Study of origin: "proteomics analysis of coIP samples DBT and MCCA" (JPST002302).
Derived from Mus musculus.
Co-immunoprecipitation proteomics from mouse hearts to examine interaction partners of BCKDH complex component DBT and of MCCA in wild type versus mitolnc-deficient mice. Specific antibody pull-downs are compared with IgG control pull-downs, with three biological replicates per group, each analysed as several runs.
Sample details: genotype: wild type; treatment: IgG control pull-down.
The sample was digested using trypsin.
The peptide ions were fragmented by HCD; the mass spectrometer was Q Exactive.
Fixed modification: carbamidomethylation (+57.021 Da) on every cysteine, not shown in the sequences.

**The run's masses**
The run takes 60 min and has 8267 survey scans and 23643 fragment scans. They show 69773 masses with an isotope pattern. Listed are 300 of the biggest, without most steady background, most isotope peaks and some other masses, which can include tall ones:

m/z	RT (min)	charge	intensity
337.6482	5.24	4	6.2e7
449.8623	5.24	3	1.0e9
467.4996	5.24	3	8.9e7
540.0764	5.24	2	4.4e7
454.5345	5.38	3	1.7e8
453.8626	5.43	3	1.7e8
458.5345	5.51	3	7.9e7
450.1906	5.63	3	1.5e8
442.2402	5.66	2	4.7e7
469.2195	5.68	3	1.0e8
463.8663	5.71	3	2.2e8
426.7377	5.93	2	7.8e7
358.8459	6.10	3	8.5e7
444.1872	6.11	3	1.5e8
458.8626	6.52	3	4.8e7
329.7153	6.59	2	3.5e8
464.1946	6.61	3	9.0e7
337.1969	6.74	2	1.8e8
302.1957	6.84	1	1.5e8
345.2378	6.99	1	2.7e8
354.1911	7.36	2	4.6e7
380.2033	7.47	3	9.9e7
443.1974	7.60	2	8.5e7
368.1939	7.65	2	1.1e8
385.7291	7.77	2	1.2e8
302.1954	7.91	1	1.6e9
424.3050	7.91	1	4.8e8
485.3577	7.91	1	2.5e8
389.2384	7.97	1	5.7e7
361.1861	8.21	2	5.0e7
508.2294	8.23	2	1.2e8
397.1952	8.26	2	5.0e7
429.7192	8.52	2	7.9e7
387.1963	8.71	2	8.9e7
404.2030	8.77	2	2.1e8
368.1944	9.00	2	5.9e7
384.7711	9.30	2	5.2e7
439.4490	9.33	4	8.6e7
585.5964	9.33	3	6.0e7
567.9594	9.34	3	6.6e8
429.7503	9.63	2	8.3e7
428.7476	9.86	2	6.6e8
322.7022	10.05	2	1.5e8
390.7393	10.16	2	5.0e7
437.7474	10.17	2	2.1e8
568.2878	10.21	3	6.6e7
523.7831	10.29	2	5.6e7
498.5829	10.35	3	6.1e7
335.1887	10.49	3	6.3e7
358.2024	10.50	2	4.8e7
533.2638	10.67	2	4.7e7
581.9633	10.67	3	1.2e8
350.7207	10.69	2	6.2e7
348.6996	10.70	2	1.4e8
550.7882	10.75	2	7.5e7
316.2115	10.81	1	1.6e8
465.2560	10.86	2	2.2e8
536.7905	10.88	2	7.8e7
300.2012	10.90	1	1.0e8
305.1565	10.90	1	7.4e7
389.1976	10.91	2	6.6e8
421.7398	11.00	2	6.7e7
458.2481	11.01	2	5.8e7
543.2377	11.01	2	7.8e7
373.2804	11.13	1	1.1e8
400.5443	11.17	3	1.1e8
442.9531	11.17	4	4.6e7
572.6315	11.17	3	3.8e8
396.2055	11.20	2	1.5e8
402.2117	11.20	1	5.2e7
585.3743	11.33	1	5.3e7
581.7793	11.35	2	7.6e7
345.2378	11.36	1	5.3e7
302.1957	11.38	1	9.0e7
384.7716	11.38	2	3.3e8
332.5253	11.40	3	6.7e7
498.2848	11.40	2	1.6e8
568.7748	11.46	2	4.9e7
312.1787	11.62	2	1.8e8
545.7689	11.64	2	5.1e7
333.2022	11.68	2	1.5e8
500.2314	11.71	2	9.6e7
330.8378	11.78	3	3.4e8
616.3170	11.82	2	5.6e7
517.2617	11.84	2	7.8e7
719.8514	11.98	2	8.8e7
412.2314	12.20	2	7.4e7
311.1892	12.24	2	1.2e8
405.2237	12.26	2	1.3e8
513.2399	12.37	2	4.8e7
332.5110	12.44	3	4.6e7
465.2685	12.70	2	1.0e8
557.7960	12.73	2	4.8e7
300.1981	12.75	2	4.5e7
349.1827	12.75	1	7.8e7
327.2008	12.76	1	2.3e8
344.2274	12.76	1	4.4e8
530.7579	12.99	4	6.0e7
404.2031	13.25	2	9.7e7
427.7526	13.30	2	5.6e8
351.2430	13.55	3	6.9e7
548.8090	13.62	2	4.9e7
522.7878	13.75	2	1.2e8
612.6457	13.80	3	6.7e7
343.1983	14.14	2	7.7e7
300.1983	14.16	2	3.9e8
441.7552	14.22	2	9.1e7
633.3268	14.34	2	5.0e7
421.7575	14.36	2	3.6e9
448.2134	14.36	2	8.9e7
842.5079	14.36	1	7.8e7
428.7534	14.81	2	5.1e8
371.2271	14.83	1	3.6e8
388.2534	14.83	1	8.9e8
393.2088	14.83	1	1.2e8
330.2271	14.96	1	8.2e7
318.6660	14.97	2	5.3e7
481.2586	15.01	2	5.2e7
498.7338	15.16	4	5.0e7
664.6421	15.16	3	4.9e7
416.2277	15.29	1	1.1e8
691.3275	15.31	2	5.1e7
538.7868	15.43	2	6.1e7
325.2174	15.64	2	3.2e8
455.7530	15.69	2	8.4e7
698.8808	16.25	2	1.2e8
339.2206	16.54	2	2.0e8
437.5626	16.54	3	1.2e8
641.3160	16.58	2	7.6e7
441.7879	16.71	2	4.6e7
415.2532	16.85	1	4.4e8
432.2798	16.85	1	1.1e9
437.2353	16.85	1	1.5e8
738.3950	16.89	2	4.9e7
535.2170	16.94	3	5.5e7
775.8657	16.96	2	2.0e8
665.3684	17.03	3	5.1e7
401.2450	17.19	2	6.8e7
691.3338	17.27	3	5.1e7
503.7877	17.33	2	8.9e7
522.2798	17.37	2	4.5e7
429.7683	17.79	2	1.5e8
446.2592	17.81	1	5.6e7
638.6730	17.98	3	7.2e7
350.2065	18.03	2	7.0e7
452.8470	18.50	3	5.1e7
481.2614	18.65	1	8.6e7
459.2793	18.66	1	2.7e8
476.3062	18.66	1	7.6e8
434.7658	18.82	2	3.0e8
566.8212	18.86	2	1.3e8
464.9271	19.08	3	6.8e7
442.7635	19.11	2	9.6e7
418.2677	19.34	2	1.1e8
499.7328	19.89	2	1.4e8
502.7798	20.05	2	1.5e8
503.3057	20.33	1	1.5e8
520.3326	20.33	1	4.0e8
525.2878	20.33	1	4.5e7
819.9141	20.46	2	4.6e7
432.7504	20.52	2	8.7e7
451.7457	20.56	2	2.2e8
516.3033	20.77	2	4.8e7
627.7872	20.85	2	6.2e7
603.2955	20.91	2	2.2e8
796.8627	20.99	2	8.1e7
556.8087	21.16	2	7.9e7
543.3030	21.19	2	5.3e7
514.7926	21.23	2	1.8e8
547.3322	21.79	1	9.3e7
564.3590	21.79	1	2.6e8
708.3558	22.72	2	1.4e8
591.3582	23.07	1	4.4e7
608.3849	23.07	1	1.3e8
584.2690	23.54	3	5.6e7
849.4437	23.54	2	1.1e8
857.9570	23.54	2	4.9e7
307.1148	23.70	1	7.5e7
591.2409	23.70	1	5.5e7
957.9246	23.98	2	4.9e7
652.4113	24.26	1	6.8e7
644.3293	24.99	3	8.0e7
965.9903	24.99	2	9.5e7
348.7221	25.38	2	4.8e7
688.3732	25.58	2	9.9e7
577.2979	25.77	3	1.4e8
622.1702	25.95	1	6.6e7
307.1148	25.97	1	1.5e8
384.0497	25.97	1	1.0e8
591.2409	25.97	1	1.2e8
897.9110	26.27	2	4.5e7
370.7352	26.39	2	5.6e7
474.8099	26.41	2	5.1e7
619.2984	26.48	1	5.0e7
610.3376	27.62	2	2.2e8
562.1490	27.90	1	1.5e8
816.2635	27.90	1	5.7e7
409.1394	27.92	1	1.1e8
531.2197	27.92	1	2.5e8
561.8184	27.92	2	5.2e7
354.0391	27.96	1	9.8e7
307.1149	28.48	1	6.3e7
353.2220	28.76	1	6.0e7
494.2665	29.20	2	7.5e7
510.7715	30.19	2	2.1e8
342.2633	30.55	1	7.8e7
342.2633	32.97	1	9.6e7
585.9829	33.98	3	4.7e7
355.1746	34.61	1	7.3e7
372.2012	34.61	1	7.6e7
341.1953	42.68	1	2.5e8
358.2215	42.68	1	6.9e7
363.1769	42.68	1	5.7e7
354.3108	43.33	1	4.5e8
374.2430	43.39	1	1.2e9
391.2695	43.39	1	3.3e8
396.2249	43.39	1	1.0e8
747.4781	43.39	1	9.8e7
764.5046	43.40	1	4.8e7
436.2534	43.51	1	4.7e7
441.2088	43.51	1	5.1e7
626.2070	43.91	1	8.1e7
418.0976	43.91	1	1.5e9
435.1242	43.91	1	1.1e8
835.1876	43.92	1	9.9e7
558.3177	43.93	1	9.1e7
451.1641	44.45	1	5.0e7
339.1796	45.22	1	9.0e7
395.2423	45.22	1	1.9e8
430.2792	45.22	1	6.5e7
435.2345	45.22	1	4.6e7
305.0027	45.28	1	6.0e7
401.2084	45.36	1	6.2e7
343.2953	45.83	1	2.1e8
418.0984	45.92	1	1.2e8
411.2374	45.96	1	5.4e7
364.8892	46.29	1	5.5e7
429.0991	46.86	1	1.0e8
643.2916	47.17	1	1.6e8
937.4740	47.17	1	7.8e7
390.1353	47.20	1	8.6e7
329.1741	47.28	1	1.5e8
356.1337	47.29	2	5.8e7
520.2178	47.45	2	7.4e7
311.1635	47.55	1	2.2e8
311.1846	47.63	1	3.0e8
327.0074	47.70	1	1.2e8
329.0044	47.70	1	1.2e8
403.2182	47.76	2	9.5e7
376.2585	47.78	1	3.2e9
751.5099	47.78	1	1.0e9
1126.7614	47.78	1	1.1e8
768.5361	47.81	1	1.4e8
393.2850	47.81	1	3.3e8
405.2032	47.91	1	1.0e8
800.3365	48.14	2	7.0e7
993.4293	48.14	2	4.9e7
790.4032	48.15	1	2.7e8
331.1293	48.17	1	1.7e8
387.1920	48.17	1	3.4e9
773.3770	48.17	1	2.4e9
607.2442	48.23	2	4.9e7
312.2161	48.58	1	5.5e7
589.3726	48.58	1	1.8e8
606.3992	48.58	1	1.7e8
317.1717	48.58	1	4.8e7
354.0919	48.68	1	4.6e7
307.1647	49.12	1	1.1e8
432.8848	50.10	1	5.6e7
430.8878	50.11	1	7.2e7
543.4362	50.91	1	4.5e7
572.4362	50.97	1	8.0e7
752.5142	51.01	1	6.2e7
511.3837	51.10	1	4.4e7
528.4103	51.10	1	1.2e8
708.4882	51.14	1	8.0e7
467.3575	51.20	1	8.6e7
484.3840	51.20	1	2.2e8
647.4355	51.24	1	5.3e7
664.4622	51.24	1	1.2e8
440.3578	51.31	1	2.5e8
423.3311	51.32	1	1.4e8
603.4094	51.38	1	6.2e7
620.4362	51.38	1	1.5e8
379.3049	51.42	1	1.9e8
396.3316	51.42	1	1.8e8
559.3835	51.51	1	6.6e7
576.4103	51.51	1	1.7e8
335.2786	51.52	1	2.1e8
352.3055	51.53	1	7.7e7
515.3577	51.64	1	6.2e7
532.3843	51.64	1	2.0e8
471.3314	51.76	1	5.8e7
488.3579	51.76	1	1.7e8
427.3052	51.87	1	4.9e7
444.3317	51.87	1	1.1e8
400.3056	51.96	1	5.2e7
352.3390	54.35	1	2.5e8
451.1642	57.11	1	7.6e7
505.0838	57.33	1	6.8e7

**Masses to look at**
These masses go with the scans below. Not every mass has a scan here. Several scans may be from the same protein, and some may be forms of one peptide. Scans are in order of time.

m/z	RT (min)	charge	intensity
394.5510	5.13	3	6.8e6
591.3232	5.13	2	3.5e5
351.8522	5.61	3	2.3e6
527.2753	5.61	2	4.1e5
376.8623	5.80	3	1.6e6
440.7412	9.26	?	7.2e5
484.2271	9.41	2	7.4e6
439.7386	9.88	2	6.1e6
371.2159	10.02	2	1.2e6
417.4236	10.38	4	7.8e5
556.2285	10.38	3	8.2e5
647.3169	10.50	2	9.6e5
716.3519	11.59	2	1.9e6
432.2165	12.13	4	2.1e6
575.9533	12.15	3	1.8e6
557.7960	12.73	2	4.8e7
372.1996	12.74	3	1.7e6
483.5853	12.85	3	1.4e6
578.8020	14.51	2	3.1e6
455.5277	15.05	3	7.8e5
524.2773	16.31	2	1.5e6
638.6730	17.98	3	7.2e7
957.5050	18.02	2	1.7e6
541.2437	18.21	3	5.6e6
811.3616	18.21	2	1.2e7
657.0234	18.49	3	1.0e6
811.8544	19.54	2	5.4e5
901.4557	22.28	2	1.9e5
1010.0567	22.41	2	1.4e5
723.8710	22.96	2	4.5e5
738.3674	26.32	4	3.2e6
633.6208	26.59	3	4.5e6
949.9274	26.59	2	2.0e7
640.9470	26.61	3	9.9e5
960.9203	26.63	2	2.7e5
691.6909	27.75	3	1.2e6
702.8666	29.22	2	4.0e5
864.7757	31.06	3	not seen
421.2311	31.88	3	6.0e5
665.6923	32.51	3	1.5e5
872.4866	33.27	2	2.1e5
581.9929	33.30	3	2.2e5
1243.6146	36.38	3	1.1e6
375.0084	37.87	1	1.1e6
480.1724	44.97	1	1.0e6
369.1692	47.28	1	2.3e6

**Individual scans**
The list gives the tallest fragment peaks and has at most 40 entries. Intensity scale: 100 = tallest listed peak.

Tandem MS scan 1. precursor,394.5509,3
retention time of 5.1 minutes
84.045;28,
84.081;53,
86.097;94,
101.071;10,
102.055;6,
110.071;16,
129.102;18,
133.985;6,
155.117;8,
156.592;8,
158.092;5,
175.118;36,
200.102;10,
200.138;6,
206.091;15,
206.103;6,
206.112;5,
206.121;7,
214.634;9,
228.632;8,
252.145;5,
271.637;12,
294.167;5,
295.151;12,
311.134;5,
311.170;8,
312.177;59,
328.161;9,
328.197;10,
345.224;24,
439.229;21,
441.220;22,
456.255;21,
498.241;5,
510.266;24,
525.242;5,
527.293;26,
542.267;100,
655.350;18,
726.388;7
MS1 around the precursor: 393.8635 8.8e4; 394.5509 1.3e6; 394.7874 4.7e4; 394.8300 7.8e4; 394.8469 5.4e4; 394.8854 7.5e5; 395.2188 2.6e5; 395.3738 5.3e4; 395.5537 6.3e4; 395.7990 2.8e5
ID: KAQQAITEHR
Estimated confidence: 99%
Assigned peaks:
immonium E-H2O 84.045
immonium K-NH3 84.081
immonium L/I 86.097
immonium Q 101.071
immonium E 102.055
immonium H 110.071
y2²⁺ 156.592
y1-NH3 158.092
y1 175.118
internal-AQ 200.102
b2 200.138
b4²⁺ 228.632
y4²⁺ 271.637
y2-H2O 294.167
y2-NH3 295.151
b3-NH3 311.170
y2 312.177
internal-AQQ 328.161
b3 328.197
b4-NH3 439.229
y3 441.220
b4 456.255
b5-NH3 510.266
y4-NH3 525.242
b5 527.293
y4 542.267
y5 655.350
y6 726.388

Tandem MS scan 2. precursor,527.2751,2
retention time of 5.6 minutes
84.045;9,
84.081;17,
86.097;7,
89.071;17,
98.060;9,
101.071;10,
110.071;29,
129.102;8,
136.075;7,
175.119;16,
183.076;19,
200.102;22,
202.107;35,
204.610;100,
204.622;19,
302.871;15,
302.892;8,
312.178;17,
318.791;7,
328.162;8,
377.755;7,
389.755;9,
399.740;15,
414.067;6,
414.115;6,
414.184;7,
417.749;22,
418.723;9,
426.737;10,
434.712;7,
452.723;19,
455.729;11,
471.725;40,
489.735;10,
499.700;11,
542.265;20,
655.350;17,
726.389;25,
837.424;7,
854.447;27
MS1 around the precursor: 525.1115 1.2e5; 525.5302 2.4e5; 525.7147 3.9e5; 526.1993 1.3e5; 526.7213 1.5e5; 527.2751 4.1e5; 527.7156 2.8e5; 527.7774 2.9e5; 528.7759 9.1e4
Against scan 1, this peptide measures about 128.10 Da lighter. Shared peaks include scan 1's y1, y2, y4, y5 and y6. Moved by the same mass: scan 1's b3 to 200.102 (b2 here), b4 to 328.162 (b3 here).
ID: AQQAITEHR
Estimated confidence: 99%
Assigned peaks:
immonium E-H2O 84.045
immonium L/I 86.097
immonium Q 101.071
immonium H 110.071
y1 175.119
b2-NH3 183.076
b2 200.102
y2 312.178
b3 328.162
y7-H2O²⁺ 418.723
y4 542.265
y5 655.350
y6 726.389
y7-NH3 837.424
y7 854.447

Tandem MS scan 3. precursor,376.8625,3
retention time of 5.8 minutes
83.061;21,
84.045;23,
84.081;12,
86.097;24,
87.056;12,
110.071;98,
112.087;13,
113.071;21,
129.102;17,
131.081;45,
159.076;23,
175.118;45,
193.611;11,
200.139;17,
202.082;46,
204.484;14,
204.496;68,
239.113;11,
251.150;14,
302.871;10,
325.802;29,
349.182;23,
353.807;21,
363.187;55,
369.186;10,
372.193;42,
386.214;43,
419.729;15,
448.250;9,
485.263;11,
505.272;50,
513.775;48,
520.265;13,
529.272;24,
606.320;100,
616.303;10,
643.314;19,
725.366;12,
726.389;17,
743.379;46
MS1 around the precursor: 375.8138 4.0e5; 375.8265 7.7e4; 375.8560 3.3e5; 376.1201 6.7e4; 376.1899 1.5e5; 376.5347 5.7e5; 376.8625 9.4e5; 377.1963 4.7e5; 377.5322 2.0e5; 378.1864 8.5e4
ID: ASNLHTGVSSR
Estimated confidence: 75%
Assigned peaks:
immonium L/I 86.097
immonium N 87.056
immonium H 110.071
immonium R-NH3 112.087
a2 131.081
b2 159.076
y1 175.118
internal-SN 202.082
internal-HT 239.113
internal-LH 251.150
y3 349.182
y7-H2O²⁺ 363.187
y7²⁺ 372.193
y8-H2O²⁺ 419.729
y4 448.250
y5 505.272
y10-H2O²⁺ 520.265
y10²⁺ 529.272
y6 606.320
y7-H2O 725.366
y7 743.379

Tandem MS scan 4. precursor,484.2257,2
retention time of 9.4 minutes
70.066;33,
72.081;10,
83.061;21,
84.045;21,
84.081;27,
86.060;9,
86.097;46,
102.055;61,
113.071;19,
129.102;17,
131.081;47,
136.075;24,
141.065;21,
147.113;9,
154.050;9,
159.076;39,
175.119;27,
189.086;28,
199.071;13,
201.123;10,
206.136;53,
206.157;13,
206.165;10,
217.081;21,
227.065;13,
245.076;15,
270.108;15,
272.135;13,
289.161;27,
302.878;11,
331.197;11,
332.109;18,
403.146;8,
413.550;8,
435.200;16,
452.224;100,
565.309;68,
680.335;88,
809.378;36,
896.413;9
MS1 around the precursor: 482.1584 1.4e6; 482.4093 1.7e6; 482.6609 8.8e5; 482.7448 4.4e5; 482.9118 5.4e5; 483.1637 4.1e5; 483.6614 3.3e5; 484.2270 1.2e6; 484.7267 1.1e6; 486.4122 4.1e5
ID: ASEDIYNR
Estimated confidence: 99%
Assigned peaks:
immonium E-H2O 84.045
immonium L/I 86.097
immonium E 102.055
a2 131.081
immonium Y 136.075
b2-H2O 141.065
b2 159.076
y1 175.119
internal-SE-CO 189.086
internal-SE-H2O 199.071
internal-SE 217.081
internal-ED-H2O 227.065
internal-ED 245.076
b3-H2O 270.108
y2-NH3 272.135
y2 289.161
internal-SED 332.109
b4 403.146
y3-NH3 435.200
y3 452.224
y4 565.309
y5 680.335
y6 809.378
y7 896.413

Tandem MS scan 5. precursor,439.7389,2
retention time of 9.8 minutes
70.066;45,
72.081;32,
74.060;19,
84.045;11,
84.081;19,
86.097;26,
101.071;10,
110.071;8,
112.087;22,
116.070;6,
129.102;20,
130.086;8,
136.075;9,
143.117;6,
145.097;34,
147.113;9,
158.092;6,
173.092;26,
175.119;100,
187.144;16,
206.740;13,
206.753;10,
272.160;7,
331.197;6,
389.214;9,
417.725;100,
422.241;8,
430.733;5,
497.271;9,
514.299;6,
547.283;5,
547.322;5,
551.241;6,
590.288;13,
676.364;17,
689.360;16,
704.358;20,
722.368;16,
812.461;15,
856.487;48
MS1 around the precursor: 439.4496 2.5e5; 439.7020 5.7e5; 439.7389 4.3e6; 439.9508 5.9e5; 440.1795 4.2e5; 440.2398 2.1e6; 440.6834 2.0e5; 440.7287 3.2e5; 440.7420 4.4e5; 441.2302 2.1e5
ID: TAVAPIER with a sodium ion in place of a proton (+21.982 Da) (unlocalised)
Estimated confidence: 90%
Assigned peaks:
immonium P 70.066
immonium V 72.081
a1 74.060
immonium L/I 86.097
immonium R-NH3 112.087
a2 145.097
y1-NH3 158.092
b2 173.092
y1 175.119
b3 272.160
y7²⁺ 389.214
b5-H2O 422.241
parent-H2O²⁺ 430.733
y5-NH3 590.288
a7 676.364
y6-NH3 689.360
b7 704.358

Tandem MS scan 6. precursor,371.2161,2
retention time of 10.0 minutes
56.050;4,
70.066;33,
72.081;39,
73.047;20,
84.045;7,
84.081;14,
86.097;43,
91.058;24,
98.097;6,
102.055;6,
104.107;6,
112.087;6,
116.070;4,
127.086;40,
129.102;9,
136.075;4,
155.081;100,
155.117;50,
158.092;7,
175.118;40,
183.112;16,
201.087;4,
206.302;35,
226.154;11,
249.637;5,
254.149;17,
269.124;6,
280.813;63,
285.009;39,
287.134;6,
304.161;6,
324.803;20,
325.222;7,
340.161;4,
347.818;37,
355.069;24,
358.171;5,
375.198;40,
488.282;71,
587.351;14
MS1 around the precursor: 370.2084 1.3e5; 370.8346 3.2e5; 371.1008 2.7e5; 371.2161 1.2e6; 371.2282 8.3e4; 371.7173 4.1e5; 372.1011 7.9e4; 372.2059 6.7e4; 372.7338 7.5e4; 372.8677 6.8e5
ID: [Delta:H(2)C(2)]-AGVLAER
Estimated confidence: 85%
Assigned peaks:
a1 70.066
immonium V 72.081
immonium E-H2O 84.045
immonium L/I 86.097
immonium E 102.055
immonium R-NH3 112.087
a2 127.086
b2 155.081
y1-NH3 158.092
y1 175.118
internal-AE 201.087
a3 226.154
b3 254.149
y2-NH3 287.134
y2 304.161
y3-NH3 358.171
y3 375.198
y4 488.282
y5 587.351

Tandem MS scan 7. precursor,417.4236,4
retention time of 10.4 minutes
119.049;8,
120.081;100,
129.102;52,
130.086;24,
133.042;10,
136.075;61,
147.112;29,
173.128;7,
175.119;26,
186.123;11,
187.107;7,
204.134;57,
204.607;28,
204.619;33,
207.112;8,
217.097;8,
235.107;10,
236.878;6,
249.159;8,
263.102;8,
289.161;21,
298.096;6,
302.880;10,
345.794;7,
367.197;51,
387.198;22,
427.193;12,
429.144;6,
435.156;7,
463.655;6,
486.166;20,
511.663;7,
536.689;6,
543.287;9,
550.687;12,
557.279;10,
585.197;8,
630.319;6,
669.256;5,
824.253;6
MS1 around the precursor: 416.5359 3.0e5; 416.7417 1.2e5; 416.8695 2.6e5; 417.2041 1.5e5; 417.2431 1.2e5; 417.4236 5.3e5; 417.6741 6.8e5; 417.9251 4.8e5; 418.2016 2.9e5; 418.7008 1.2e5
ID: FDCHHCNESLYGK
Estimated confidence: 99%
Assigned peaks:
immonium F 120.081
y1-H2O 129.102
y1-NH3 130.086
immonium C(cam) 133.042
immonium Y 136.075
y1 147.112
y2-H2O 186.123
y2-NH3 187.107
y2 204.134
a2 235.107
b2 263.102
internal-CH 298.096
y3 367.197
b6²⁺ 429.144
internal-CHH 435.156
b7²⁺ 486.166
b8²⁺ 550.687
b9-H2O²⁺ 585.197

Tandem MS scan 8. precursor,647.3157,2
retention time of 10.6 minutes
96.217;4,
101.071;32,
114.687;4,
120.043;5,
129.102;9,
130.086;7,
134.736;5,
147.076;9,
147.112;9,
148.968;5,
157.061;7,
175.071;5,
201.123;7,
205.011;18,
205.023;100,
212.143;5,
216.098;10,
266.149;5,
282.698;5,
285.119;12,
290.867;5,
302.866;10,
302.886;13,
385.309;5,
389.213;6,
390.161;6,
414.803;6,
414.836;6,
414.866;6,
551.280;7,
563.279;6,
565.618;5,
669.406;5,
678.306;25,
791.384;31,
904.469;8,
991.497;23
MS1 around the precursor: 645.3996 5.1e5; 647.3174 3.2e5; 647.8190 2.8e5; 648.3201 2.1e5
ID: SSQSLLN[Deamidated]SSNQK
Estimated confidence: 98%
Assigned peaks:
immonium Q 101.071
y1-H2O 129.102
y1-NH3 130.086
a2 147.076
y1 147.112
b2-H2O 157.061
b2 175.071
b3-H2O 285.119
y3 389.213
b4 390.161
y10-H2O²⁺ 551.280
y5 563.279
y6 678.306
y7 791.384
y8 904.469
y9 991.497

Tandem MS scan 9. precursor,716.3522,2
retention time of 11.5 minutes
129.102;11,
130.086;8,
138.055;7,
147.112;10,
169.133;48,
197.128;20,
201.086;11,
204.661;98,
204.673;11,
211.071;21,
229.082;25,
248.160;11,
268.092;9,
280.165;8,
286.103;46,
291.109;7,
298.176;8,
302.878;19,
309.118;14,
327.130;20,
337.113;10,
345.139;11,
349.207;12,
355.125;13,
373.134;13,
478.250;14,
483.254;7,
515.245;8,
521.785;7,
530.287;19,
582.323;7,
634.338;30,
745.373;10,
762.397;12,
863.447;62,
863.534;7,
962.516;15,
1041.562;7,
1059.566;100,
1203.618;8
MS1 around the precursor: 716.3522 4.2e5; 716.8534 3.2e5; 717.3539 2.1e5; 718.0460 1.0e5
ID: [Delta:H(2)C(2)]-DSSGPANSTTDLLK
Estimated confidence: 30%
Alternative assignments: [Delta:H(2)C(2)]-DSGSPANSTTDLLK, probability 5%
Assigned peaks (best match):
y1-H2O 129.102
y1-NH3 130.086
y1 147.112
a2 201.086
b2-H2O 211.071
b2 229.082
a4 345.139
b4-H2O 355.125
b4 373.134
y10²⁺ 530.287
y9 962.516
y10-H2O 1041.562
y10 1059.566
y12 1203.618

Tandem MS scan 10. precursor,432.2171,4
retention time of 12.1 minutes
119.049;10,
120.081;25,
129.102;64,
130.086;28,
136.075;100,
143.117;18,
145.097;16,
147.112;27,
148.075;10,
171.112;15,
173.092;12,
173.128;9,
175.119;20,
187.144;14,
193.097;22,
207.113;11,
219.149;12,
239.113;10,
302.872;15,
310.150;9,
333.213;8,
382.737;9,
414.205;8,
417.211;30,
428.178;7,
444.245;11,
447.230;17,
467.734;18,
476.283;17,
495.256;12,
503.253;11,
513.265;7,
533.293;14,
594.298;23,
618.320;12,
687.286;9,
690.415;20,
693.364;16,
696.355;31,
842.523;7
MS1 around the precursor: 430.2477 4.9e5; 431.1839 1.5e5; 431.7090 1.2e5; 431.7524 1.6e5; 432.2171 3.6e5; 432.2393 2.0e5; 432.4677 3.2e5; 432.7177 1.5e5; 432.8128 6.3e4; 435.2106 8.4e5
ID: LKSDNYATHYAESVK
Estimated confidence: 99%
Assigned peaks:
y1-H2O 129.102
y1-NH3 130.086
immonium Y 136.075
internal-AT-CO 145.097
y1 147.112
internal-AT 173.092
internal-TH 239.113
internal-ATH 310.150
y3 333.213
y7²⁺ 417.211
b4 444.245
y8²⁺ 467.734
y9²⁺ 503.253
y5 533.293
y6 696.355

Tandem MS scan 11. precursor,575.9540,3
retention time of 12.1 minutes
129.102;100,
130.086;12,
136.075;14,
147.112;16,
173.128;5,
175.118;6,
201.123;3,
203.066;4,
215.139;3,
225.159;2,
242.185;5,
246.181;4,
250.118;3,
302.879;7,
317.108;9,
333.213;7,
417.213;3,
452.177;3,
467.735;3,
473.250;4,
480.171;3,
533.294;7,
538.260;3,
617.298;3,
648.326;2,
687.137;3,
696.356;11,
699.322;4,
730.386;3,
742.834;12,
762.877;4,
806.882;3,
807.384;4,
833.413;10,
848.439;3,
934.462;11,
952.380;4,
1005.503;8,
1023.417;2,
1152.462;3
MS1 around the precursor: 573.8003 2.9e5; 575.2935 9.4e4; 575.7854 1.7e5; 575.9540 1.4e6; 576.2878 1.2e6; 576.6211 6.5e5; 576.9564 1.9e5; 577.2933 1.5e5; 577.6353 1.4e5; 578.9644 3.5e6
The same neutral mass as scan 10, at another charge and at about the same time. The peaks in common include that scan's y1, y3, y5, y6, y7²⁺ and y8²⁺.
ID: LKSDNYATHYAESVK
Estimated confidence: 99%
Assigned peaks:
y1-H2O 129.102
y1-NH3 130.086
immonium Y 136.075
y1 147.112
internal-SD 203.066
b2-NH3 225.159
b2 242.185
y2 246.181
internal-SDN 317.108
y3 333.213
y7²⁺ 417.213
y8²⁺ 467.735
internal-SDNY 480.171
y5 533.294
y14³⁺ 538.260
y6 696.356
y12²⁺ 699.322
y13²⁺ 742.834
y14²⁺ 806.882
y14²⁺ isotope 807.384
y7 833.413
y8 934.462
y9 1005.503

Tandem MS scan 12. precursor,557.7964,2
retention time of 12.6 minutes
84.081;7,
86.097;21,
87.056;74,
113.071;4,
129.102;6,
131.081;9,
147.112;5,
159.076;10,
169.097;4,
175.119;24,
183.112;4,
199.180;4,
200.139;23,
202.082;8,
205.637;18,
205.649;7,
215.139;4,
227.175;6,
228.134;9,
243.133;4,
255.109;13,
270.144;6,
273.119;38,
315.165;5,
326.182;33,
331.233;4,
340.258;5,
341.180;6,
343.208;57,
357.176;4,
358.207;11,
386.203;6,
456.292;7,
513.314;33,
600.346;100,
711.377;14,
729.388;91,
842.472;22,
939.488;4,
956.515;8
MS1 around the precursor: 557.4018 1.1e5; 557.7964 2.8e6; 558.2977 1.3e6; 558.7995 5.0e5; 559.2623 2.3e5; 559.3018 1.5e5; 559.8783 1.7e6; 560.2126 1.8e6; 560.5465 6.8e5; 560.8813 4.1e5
ID: ASNLESGIPAR
Estimated confidence: 99%
Assigned peaks:
immonium L/I 86.097
immonium N 87.056
a2 131.081
b2 159.076
internal-PA 169.097
y1 175.119
internal-NL-CO 200.139
internal-SN 202.082
internal-LE-CO 215.139
internal-NL 228.134
internal-LE 243.133
b3-H2O 255.109
b3 273.119
internal-SNL 315.165
y3-NH3 326.182
y3 343.208
internal-NLE 357.176
a4 358.207
b4 386.203
y4 456.292
y5 513.314
y6 600.346
y7-H2O 711.377
y7 729.388
y8 842.472
y9-NH3 939.488
y9 956.515

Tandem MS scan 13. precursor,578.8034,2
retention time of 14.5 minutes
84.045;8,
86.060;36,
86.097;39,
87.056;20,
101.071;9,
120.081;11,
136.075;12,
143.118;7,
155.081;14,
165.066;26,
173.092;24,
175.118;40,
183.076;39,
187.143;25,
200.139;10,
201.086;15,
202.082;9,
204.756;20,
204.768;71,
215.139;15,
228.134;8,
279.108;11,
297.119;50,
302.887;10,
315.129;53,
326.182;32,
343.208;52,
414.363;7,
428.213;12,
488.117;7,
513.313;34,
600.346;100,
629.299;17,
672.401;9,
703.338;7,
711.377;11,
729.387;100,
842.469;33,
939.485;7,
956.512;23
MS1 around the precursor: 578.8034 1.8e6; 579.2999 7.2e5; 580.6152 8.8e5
Compared with scan 12, this peptide measures about 42.01 Da heavier. Shared peaks include that scan's y1, y3, y5, y6, y7, y8 and y9. Moved by the same mass: that scan's b2 to 201.086, b3 to 315.129, b4 to 428.213.
ID: [Acetyl]-ASNLESGIPAR
Estimated confidence: 90%
Assigned peaks:
immonium E-H2O 84.045
a1 86.060
immonium L/I 86.097
immonium N 87.056
a2 173.092
y1 175.118
b2-H2O 183.076
internal-NL-CO 200.139
b2 201.086
internal-SN 202.082
internal-NL 228.134
b3-H2O 297.119
b3 315.129
y3-NH3 326.182
y3 343.208
b4 428.213
y5 513.313
y6 600.346
y7-H2O 711.377
y7 729.387
y8 842.469
y9-NH3 939.485
y9 956.512

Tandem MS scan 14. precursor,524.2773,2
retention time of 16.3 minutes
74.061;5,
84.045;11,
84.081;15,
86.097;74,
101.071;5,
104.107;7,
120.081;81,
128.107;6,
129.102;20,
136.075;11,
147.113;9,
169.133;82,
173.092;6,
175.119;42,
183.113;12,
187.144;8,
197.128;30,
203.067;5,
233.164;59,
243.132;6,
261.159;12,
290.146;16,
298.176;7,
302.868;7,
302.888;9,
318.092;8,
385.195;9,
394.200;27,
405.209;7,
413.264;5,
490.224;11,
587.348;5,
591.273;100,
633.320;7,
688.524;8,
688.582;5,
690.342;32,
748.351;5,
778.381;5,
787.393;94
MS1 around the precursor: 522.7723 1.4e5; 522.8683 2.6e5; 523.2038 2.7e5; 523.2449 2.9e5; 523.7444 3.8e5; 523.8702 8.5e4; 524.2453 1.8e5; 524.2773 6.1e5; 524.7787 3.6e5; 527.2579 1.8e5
ID: FLPSDINGGK
Estimated confidence: 70%
Assigned peaks:
immonium K-NH3 84.081
immonium L/I 86.097
immonium F 120.081
y1-H2O 129.102
y1 147.113
internal-SD 203.067
a2 233.164
b2 261.159
internal-LPS 298.176
y8-H2O²⁺ 385.195
y8²⁺ 394.200
y7 690.342
b7 787.393

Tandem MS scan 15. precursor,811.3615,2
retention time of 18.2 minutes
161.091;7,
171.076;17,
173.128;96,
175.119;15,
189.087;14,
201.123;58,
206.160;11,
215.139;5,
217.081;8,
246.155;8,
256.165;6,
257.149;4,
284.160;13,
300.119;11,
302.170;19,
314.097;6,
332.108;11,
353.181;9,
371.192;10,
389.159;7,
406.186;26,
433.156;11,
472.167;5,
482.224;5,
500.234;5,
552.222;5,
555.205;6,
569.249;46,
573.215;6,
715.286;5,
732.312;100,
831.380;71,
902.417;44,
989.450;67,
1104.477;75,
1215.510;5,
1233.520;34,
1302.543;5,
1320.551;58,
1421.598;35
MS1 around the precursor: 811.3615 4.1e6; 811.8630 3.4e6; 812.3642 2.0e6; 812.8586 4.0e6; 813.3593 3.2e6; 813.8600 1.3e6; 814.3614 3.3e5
ID: SLTSEDSAVYYCAR
Estimated confidence: 99%
Assigned peaks:
internal-TS-CO 161.091
internal-TS-H2O 171.076
a2 173.128
y1 175.119
internal-TS 189.087
b2 201.123
internal-LT 215.139
internal-SE 217.081
y2 246.155
b3-H2O 284.160
b3 302.170
internal-SED-H2O 314.097
internal-SED 332.108
b4-H2O 371.192
y3-NH3 389.159
y3 406.186
internal-TSED 433.156
b5-H2O 500.234
y4-NH3 552.222
y4 569.249
y5-NH3 715.286
y5 732.312
y6 831.380
y7 902.417
y8 989.450
y9 1104.477
y10-H2O 1215.510
y10 1233.520
y11-H2O 1302.543
y11 1320.551
y12 1421.598

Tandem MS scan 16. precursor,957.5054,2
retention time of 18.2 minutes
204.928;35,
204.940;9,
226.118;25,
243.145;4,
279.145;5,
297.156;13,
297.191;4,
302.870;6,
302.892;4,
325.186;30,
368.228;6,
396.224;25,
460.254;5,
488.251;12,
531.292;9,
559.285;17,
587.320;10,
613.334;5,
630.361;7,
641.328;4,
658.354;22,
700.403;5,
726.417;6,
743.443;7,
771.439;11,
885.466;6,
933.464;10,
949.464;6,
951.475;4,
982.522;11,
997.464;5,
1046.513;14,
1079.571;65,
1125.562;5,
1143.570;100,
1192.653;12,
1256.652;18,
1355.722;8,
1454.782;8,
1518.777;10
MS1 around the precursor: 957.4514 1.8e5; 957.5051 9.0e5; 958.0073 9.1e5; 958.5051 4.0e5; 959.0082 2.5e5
ID: APQVYVLPPPAEEM[Oxidation]TKK
Estimated confidence: 90%
Assigned peaks:
internal-PQ 226.118
b3-H2O 279.145
b3 297.156
internal-PQV 325.186
a4 368.228
b4 396.224
internal-PQVY 488.251
a5 531.292
b5 559.285
internal-PQVYV 587.320
a6 630.361
b6-NH3 641.328
b6 658.354
internal-PQVYVL 700.403
a7 743.443
b7 771.439
y8-CH4SO 885.466
y8 949.464
y9-CH4SO 982.522
y9 1046.513
y10-CH4SO 1079.571
y10-H2O 1125.562
y10 1143.570
y11-CH4SO 1192.653
y11 1256.652
y12 1355.722
y13-CH4SO 1454.782
y13 1518.777

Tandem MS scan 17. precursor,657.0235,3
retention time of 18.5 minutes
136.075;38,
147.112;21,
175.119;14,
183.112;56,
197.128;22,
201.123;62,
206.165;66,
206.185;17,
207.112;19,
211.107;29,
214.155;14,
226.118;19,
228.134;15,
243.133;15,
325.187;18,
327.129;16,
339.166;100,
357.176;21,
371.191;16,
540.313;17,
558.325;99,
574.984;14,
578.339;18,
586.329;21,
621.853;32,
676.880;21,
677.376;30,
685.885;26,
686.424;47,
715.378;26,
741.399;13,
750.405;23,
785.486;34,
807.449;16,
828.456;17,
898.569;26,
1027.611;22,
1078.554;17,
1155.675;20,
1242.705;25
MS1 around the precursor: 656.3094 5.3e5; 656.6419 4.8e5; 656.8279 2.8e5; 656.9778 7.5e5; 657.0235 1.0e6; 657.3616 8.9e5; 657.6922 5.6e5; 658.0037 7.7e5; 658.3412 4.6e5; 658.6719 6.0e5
ID: EVQLQESGAELVKPGASVK
Estimated confidence: 75%
Assigned peaks:
y1 147.112
a2 201.123
b2-H2O 211.107
internal-PGA 226.118
internal-VQ 228.134
internal-EL 243.133
b3-H2O 339.166
b3 357.176
internal-LQE 371.191
y6-H2O 540.313
y6 558.325
y12²⁺ 578.339
y13²⁺ 621.853
y14-H2O²⁺ 677.376
y7 686.424
y15-H2O²⁺ 741.399
y15²⁺ 750.405
y8 785.486
y9 898.569
y10 1027.611
y12 1155.675
y13 1242.705

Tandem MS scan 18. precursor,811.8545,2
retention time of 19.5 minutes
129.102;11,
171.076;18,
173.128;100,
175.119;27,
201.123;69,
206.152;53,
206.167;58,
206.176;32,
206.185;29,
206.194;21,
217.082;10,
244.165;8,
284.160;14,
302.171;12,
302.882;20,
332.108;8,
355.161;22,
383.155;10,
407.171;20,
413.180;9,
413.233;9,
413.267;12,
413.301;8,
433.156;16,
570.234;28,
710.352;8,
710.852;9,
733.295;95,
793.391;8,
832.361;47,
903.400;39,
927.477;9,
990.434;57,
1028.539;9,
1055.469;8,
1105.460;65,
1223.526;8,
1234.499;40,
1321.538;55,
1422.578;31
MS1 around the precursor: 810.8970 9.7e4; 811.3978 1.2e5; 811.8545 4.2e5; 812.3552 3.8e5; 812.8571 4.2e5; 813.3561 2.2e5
ID: no reliable match

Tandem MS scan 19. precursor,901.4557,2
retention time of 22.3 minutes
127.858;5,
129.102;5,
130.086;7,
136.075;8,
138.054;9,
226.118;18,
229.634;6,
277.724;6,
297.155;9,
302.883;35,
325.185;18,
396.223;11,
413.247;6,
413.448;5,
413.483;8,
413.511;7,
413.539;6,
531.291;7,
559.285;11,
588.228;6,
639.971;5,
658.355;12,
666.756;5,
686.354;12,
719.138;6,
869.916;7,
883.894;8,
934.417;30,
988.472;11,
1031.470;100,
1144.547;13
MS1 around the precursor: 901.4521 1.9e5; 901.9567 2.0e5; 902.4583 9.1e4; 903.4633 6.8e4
ID: APQVYVLPP[Oxidation]PAEEM[Oxidation]TK
Estimated confidence: 15%
Alternative assignments: APQVYVLPPP[Oxidation]AEEM[Oxidation]TK, probability 15%
Assigned peaks (best match):
y1-H2O 129.102
y1-NH3 130.086
immonium Y 136.075
internal-PQ 226.118
b3 297.155
internal-PQV 325.185
b4 396.223
a5 531.291
b5 559.285
b6 658.355
y8 934.417
y9 1031.470
y10 1144.547

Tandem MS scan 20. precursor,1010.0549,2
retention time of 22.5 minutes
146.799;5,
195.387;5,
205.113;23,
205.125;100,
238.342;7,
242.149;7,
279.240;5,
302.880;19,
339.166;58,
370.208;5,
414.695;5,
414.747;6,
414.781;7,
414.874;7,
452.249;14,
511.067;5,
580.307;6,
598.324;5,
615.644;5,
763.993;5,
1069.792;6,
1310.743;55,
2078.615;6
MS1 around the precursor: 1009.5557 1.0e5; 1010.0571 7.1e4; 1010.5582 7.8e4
ID: no peptide assigned

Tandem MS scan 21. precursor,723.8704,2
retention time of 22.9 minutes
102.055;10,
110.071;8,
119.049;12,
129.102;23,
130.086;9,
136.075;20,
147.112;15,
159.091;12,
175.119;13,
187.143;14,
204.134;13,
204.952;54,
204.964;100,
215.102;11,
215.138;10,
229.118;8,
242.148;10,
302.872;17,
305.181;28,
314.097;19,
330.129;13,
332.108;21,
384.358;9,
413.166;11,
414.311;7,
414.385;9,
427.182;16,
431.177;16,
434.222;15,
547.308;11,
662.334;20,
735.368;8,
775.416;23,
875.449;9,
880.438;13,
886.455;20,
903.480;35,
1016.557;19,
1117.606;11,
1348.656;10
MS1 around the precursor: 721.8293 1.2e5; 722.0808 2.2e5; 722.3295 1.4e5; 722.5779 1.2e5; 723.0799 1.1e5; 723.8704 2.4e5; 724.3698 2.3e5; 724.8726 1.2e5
ID: VN[Deamidated]DTIQIDLETGK
Estimated confidence: 98%
Assigned peaks:
immonium E 102.055
y1-H2O 129.102
y1-NH3 130.086
y1 147.112
y2 204.134
b2 215.102
y3 305.181
internal-N[Deamidated]DT-H2O 314.097
b3 330.129
internal-N[Deamidated]DT 332.108
b4-H2O 413.166
b4 431.177
y4 434.222
y5 547.308
y6 662.334
y7 775.416
y8-NH3 886.455
y8 903.480
y9 1016.557
y10 1117.606

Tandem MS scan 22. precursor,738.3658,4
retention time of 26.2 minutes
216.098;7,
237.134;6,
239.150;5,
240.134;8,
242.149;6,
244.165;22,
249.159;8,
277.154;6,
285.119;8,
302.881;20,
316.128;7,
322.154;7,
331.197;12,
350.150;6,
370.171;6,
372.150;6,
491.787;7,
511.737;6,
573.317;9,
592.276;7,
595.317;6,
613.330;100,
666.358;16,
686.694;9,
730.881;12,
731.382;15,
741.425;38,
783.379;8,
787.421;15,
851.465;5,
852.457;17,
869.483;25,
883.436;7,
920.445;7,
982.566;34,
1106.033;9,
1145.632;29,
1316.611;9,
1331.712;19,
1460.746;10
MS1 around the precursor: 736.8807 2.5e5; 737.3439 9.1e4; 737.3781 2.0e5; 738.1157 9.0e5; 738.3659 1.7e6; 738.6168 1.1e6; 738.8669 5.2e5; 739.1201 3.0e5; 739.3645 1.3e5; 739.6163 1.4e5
ID: SSQSVVHSNGNTYLEW[Dioxidation]FLQKPGQSPK
Estimated confidence: 30%
Assigned peaks:
internal-SQ 216.098
internal-VH 237.134
internal-LQ 242.149
y2 244.165
internal-YL-CO 249.159
internal-YL 277.154
b3-H2O 285.119
y3 331.197
internal-PGQS 370.171
b4-H2O 372.150
y9²⁺ 491.787
y6-H2O 595.317
y6 613.330
y7 741.425
y8-H2O 851.465
y8-NH3 852.457
y8 869.483
y23³⁺ 883.436
y9 982.566

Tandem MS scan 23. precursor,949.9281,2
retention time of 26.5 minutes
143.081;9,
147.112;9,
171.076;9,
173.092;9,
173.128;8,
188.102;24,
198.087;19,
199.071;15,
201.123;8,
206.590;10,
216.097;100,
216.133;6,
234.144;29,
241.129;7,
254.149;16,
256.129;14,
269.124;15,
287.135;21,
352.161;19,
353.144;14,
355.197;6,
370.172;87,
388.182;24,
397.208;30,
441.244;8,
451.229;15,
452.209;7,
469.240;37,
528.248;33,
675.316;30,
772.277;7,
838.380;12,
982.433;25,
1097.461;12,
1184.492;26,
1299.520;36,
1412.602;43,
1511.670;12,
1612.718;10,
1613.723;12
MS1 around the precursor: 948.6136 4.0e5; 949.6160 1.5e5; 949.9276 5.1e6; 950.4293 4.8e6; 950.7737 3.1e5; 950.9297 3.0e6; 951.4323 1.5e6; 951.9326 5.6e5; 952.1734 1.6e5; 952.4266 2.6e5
ID: NTATVLDSDGSYFMYSK
Estimated confidence: 99%
Assigned peaks:
y1 147.112
internal-TA 173.092
internal-TV-CO 173.128
a2 188.102
b2-H2O 198.087
b2-NH3 199.071
internal-TV 201.123
b2 216.097
y2-H2O 216.133
y2 234.144
b3-H2O 269.124
b3 287.135
b4-H2O 370.172
b4 388.182
y3 397.208
b5-H2O 469.240
y4 528.248
y5 675.316
y6 838.380
y8 982.433
y9 1097.461
y10 1184.492
y11 1299.520
y12 1412.602
y13 1511.670
y14 1612.718
y14 isotope 1613.723

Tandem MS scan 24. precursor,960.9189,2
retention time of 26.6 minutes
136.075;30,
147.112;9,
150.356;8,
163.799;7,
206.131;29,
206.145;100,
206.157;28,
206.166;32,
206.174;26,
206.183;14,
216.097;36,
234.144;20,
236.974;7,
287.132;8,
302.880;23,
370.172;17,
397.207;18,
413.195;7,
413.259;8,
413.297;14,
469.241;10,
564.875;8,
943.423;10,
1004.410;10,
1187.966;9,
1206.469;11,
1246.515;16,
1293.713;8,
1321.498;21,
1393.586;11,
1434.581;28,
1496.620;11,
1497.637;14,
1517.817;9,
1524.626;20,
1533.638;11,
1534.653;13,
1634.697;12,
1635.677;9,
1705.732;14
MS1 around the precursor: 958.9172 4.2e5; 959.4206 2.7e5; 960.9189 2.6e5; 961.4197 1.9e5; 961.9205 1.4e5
Compared with scan 23, this peptide measures about 21.98 Da heavier. Recurring here: scan 23's b2, b3, y1, y2 and y3. Moved by the same mass: scan 23's y10 to 1206.469, y11 to 1321.498, y12 to 1434.581, y13 to 1533.638, y14 to 1634.697.
ID: NTATVLDSDGSYFMYSK, carrying a sodium ion in place of a proton (+21.982 Da) at an undetermined site
Estimated confidence: 90%
Assigned peaks:
immonium Y 136.075
y1 147.112
b2 216.097
y2 234.144
b3 287.132
b4-H2O 370.172
y3 397.207
b5-H2O 469.241
y10 1206.469
b12 1246.515
y11 1321.498
b13 1393.586
y12 1434.581
a14 1496.620
b14 1524.626
y13 1533.638
y13 isotope 1534.653
y14 1634.697
y15 1705.732

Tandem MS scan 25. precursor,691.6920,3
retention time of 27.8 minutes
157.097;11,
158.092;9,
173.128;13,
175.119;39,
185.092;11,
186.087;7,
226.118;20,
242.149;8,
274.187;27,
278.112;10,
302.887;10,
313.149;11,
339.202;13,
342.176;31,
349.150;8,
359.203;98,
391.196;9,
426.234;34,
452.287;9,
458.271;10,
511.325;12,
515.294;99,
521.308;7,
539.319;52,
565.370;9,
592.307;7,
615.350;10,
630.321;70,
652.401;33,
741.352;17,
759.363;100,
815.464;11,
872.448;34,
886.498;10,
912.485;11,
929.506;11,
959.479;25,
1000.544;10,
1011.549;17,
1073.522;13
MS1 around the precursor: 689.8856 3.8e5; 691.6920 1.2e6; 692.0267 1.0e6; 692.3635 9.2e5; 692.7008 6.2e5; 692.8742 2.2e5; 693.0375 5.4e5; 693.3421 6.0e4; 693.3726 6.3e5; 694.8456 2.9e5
ID: SPQLLIYNANSLEDGVPSR
Estimated confidence: 99%
Assigned peaks:
a2 157.097
y1-NH3 158.092
y1 175.119
b2 185.092
internal-NA 186.087
internal-PQ 226.118
internal-QL 242.149
internal-YN 278.112
b3 313.149
internal-PQL 339.202
y3-NH3 342.176
internal-YNA 349.150
y3 359.203
internal-IYN 391.196
b4 426.234
internal-PQLL 452.287
y4 458.271
a5 511.325
y5 515.294
b5-H2O 521.308
b5 539.319
internal-PQLLI 565.370
y6 630.321
b6 652.401
y7-H2O 741.352
y7 759.363
b7 815.464
y8 872.448
b8-NH3 912.485
b8 929.506
y9 959.479
b9 1000.544
y10 1073.522

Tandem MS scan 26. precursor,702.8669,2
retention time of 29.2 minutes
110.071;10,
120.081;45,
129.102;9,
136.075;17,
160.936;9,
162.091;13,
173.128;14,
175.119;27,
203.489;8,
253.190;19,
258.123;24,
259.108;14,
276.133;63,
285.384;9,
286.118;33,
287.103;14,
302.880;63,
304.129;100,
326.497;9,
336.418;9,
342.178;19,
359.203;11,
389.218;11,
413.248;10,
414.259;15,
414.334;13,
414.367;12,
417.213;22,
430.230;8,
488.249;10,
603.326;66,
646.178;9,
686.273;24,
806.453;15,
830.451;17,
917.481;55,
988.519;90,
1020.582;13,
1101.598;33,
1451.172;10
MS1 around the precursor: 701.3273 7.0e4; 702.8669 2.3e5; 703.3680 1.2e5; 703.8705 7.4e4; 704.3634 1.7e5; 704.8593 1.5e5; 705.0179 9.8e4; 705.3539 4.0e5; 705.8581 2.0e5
ID: [Acetyl]-NFLASQVPFPSR
Estimated confidence: 55%
Assigned peaks:
immonium F 120.081
y1 175.119
a2 276.133
b2-H2O 286.118
b2-NH3 287.103
b2 304.129
y3-NH3 342.178
y3 359.203
a3 389.218
b3 417.213
b4 488.249
y5 603.326
y7 830.451
y8 917.481
y9 988.519
y10 1101.598

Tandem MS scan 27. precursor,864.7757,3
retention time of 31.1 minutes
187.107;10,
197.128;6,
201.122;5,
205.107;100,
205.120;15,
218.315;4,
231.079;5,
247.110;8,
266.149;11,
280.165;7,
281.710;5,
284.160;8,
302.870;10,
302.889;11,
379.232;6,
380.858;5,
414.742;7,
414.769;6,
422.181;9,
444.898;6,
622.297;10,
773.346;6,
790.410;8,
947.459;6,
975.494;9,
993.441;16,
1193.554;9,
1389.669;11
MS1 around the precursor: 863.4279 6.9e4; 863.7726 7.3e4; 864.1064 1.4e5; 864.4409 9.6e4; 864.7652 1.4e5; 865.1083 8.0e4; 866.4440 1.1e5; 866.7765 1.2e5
ID: none found

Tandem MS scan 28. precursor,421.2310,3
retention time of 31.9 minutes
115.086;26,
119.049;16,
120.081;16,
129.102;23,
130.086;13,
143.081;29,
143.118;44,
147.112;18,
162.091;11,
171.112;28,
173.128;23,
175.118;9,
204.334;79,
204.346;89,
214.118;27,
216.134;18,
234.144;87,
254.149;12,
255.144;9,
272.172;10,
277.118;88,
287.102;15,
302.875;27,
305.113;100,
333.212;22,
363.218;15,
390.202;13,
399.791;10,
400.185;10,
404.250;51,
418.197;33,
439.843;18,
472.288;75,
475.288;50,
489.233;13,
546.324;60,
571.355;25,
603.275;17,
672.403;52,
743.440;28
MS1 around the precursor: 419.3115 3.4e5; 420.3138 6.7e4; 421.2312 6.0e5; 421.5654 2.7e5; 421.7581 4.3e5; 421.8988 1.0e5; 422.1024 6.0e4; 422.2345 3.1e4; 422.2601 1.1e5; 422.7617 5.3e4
ID: [Acetyl]-DFLAGGIAAAVSK
Estimated confidence: 80%
Assigned peaks:
internal-AA-CO 115.086
immonium F 120.081
y1-H2O 129.102
y1-NH3 130.086
internal-AA 143.081
internal-GI-CO 143.118
y1 147.112
internal-GI 171.112
internal-AAA 214.118
y2-H2O 216.134
y2 234.144
a2 277.118
b2-H2O 287.102
b2 305.113
y3 333.212
a3 390.202
b3-H2O 400.185
y4 404.250
b3 418.197
y5 475.288
b4 489.233
y6 546.324
b6 603.275

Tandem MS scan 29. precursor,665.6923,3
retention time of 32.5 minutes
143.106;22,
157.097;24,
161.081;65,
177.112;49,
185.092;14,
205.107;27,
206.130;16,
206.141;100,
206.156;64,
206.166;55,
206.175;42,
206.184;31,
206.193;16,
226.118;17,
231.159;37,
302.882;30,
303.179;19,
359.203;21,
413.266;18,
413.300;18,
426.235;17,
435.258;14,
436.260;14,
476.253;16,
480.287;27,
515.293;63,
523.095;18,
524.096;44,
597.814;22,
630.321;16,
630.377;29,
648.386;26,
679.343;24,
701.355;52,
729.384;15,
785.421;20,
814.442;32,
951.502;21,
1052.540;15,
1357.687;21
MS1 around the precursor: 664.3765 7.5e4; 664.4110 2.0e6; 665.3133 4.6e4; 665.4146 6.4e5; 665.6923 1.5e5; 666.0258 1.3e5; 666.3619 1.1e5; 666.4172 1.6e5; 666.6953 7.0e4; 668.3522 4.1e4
ID: SPQLLVYAATHLADGVPSR
Estimated confidence: 75%
Assigned peaks:
a2 157.097
b2 185.092
y3 359.203
b4 426.235
y9²⁺ 476.253
y5 515.293
y12²⁺ 597.814
y6 630.321
y13²⁺ 679.343
y7 701.355
y15²⁺ 785.421
y8 814.442
y9 951.502
y10 1052.540
y13 1357.687

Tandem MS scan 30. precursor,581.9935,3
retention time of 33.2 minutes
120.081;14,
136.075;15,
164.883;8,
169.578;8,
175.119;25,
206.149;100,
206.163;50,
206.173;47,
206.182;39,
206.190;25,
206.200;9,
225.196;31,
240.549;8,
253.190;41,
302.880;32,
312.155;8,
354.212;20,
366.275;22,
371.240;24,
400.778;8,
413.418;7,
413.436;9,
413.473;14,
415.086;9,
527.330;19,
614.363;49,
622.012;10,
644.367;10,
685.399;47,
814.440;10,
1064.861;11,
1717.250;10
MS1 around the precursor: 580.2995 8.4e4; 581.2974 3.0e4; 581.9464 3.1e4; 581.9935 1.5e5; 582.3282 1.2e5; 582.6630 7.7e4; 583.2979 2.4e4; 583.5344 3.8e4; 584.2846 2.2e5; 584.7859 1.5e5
ID: [Delta:H(2)C(2)]-LLIYDTSNLASGVPVR
Estimated confidence: 85%
Assigned peaks:
immonium Y 136.075
y1 175.119
a2 225.196
b2 253.190
y3-NH3 354.212
b3 366.275
y3 371.240
y5 527.330
y6 614.363
b5 644.367
y7 685.399
b7-H2O 814.440

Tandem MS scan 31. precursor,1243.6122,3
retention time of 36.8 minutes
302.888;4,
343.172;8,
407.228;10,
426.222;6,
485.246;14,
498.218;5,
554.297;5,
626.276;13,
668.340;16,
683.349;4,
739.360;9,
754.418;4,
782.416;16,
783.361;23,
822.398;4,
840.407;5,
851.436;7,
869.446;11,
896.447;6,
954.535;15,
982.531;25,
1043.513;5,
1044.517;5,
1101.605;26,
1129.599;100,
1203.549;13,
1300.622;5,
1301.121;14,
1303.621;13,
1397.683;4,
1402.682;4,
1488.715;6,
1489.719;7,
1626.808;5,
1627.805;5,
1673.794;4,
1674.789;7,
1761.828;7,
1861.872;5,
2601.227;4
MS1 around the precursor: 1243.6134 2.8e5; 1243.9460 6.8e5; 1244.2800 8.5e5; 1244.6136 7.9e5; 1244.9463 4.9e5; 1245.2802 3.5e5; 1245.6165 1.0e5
ID: unknown

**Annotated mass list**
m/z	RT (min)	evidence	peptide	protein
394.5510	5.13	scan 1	KAQQAITEHR	Mrps26
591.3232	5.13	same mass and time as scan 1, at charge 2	KAQQAITEHR	Mrps26
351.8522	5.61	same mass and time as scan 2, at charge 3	AQQAITEHR	Mrps26
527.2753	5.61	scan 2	AQQAITEHR	Mrps26
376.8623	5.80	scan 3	ASNLHTGVSSR (uncertain)	-
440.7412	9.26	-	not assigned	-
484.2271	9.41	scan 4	ASEDIYNR	scFv 6H8
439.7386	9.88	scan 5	TAVAPIER + a sodium ion in place of a proton (+21.982 Da) (site open)	Slc25a4 (or a close relative)
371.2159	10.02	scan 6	[Delta:H(2)C(2)]-AGVLAER	Mrps26
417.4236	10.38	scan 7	FDCHHCNESLYGK	Fhl2
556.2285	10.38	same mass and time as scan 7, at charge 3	FDCHHCNESLYGK	Fhl2
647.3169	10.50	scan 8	SSQSLLN[Deamidated]SSNQK	Igkv8-24
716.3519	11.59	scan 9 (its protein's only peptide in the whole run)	[Delta:H(2)C(2)]-DSSGPANSTTDLLK (only a guess)	Tns1, if the peptide is right (rests on one peptide)
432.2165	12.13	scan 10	LKSDNYATHYAESVK	a variant or close relative of Igh
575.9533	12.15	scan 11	LKSDNYATHYAESVK	a variant or close relative of Igh
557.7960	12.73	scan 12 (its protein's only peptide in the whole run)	ASNLESGIPAR	Ig kappa chain V-III region PC 3741/TEPC 111 (P01660) (rests on one peptide)
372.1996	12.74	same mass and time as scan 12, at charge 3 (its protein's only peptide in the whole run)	ASNLESGIPAR	Ig kappa chain V-III region PC 3741/TEPC 111 (P01660) (rests on one peptide)
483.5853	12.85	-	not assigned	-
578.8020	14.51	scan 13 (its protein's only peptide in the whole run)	[Acetyl]-ASNLESGIPAR	Ig kappa chain V-III region PC 3741/TEPC 111 (P01660) (rests on one peptide)
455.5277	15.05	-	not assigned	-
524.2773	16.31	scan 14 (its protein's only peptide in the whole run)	FLPSDINGGK (uncertain)	Tdrd3, if the peptide is right (rests on one peptide)
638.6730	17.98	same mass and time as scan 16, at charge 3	APQVYVLPPPAEEM[Oxidation]TKK	Ig-like domain-containing protein (Q9D8L4)
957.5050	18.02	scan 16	APQVYVLPPPAEEM[Oxidation]TKK	Ig-like domain-containing protein (Q9D8L4)
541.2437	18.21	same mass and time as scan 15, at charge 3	SLTSEDSAVYYCAR	a variant or close relative of Ig-like domain-containing protein (Q9D8L4)
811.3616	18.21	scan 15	SLTSEDSAVYYCAR	a variant or close relative of Ig-like domain-containing protein (Q9D8L4)
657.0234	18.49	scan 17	EVQLQESGAELVKPGASVK (uncertain)	-
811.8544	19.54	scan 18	not assigned	-
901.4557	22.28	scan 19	APQVYVLPP[Oxidation]PAEEM[Oxidation]TK (only a guess)	Ig-like domain-containing protein (Q9D8L4), if the peptide is right
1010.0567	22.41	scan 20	not assigned	-
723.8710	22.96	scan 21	VN[Deamidated]DTIQIDLETGK	Rps4x
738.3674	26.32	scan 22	SSQSVVHSNGNTYLEW[Dioxidation]FLQKPGQSPK (only a guess)	B9-scFv (A2NN81), if the peptide is right
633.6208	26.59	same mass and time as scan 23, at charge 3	NTATVLDSDGSYFMYSK	Ig-like domain-containing protein (Q9D8L4)
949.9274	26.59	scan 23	NTATVLDSDGSYFMYSK	Ig-like domain-containing protein (Q9D8L4)
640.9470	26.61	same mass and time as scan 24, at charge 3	NTATVLDSDGSYFMYSK with a sodium ion in place of a proton (+21.982 Da); the site is not settled	Ig-like domain-containing protein (Q9D8L4)
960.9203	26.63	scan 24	NTATVLDSDGSYFMYSK and a sodium ion in place of a proton (+21.982 Da), position not fixed by the fragments	Ig-like domain-containing protein (Q9D8L4)
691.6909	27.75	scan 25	SPQLLIYNANSLEDGVPSR	Igkv12-38
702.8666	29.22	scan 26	[Acetyl]-NFLASQVPFPSR (uncertain)	Hsd17b10, if the peptide is right
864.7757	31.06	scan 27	not assigned	-
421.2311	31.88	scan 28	[Acetyl]-DFLAGGIAAAVSK (uncertain)	Slc25a4, if the peptide is right
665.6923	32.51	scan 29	SPQLLVYAATHLADGVPSR (uncertain)	-
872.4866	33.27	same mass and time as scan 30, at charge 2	[Delta:H(2)C(2)]-LLIYDTSNLASGVPVR	a variant or close relative of Ig-like domain-containing protein (Q5XFY8)
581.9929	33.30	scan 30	[Delta:H(2)C(2)]-LLIYDTSNLASGVPVR	a variant or close relative of Ig-like domain-containing protein (Q5XFY8)
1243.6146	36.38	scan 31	not assigned	-
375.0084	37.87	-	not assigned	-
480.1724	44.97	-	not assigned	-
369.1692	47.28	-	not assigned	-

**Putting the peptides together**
- Scans 1, 2 and 6: 3 peptides of Small ribosomal subunit protein mS26 (Mrps26, Q80ZS3). These scans cover residues 87-103 of its 200 residues.
- Scans 15, 16, 23 and 24: 3 peptides of Ig-like domain-containing protein (Q9D8L4) or of its close relatives. Scan 19 may belong here too.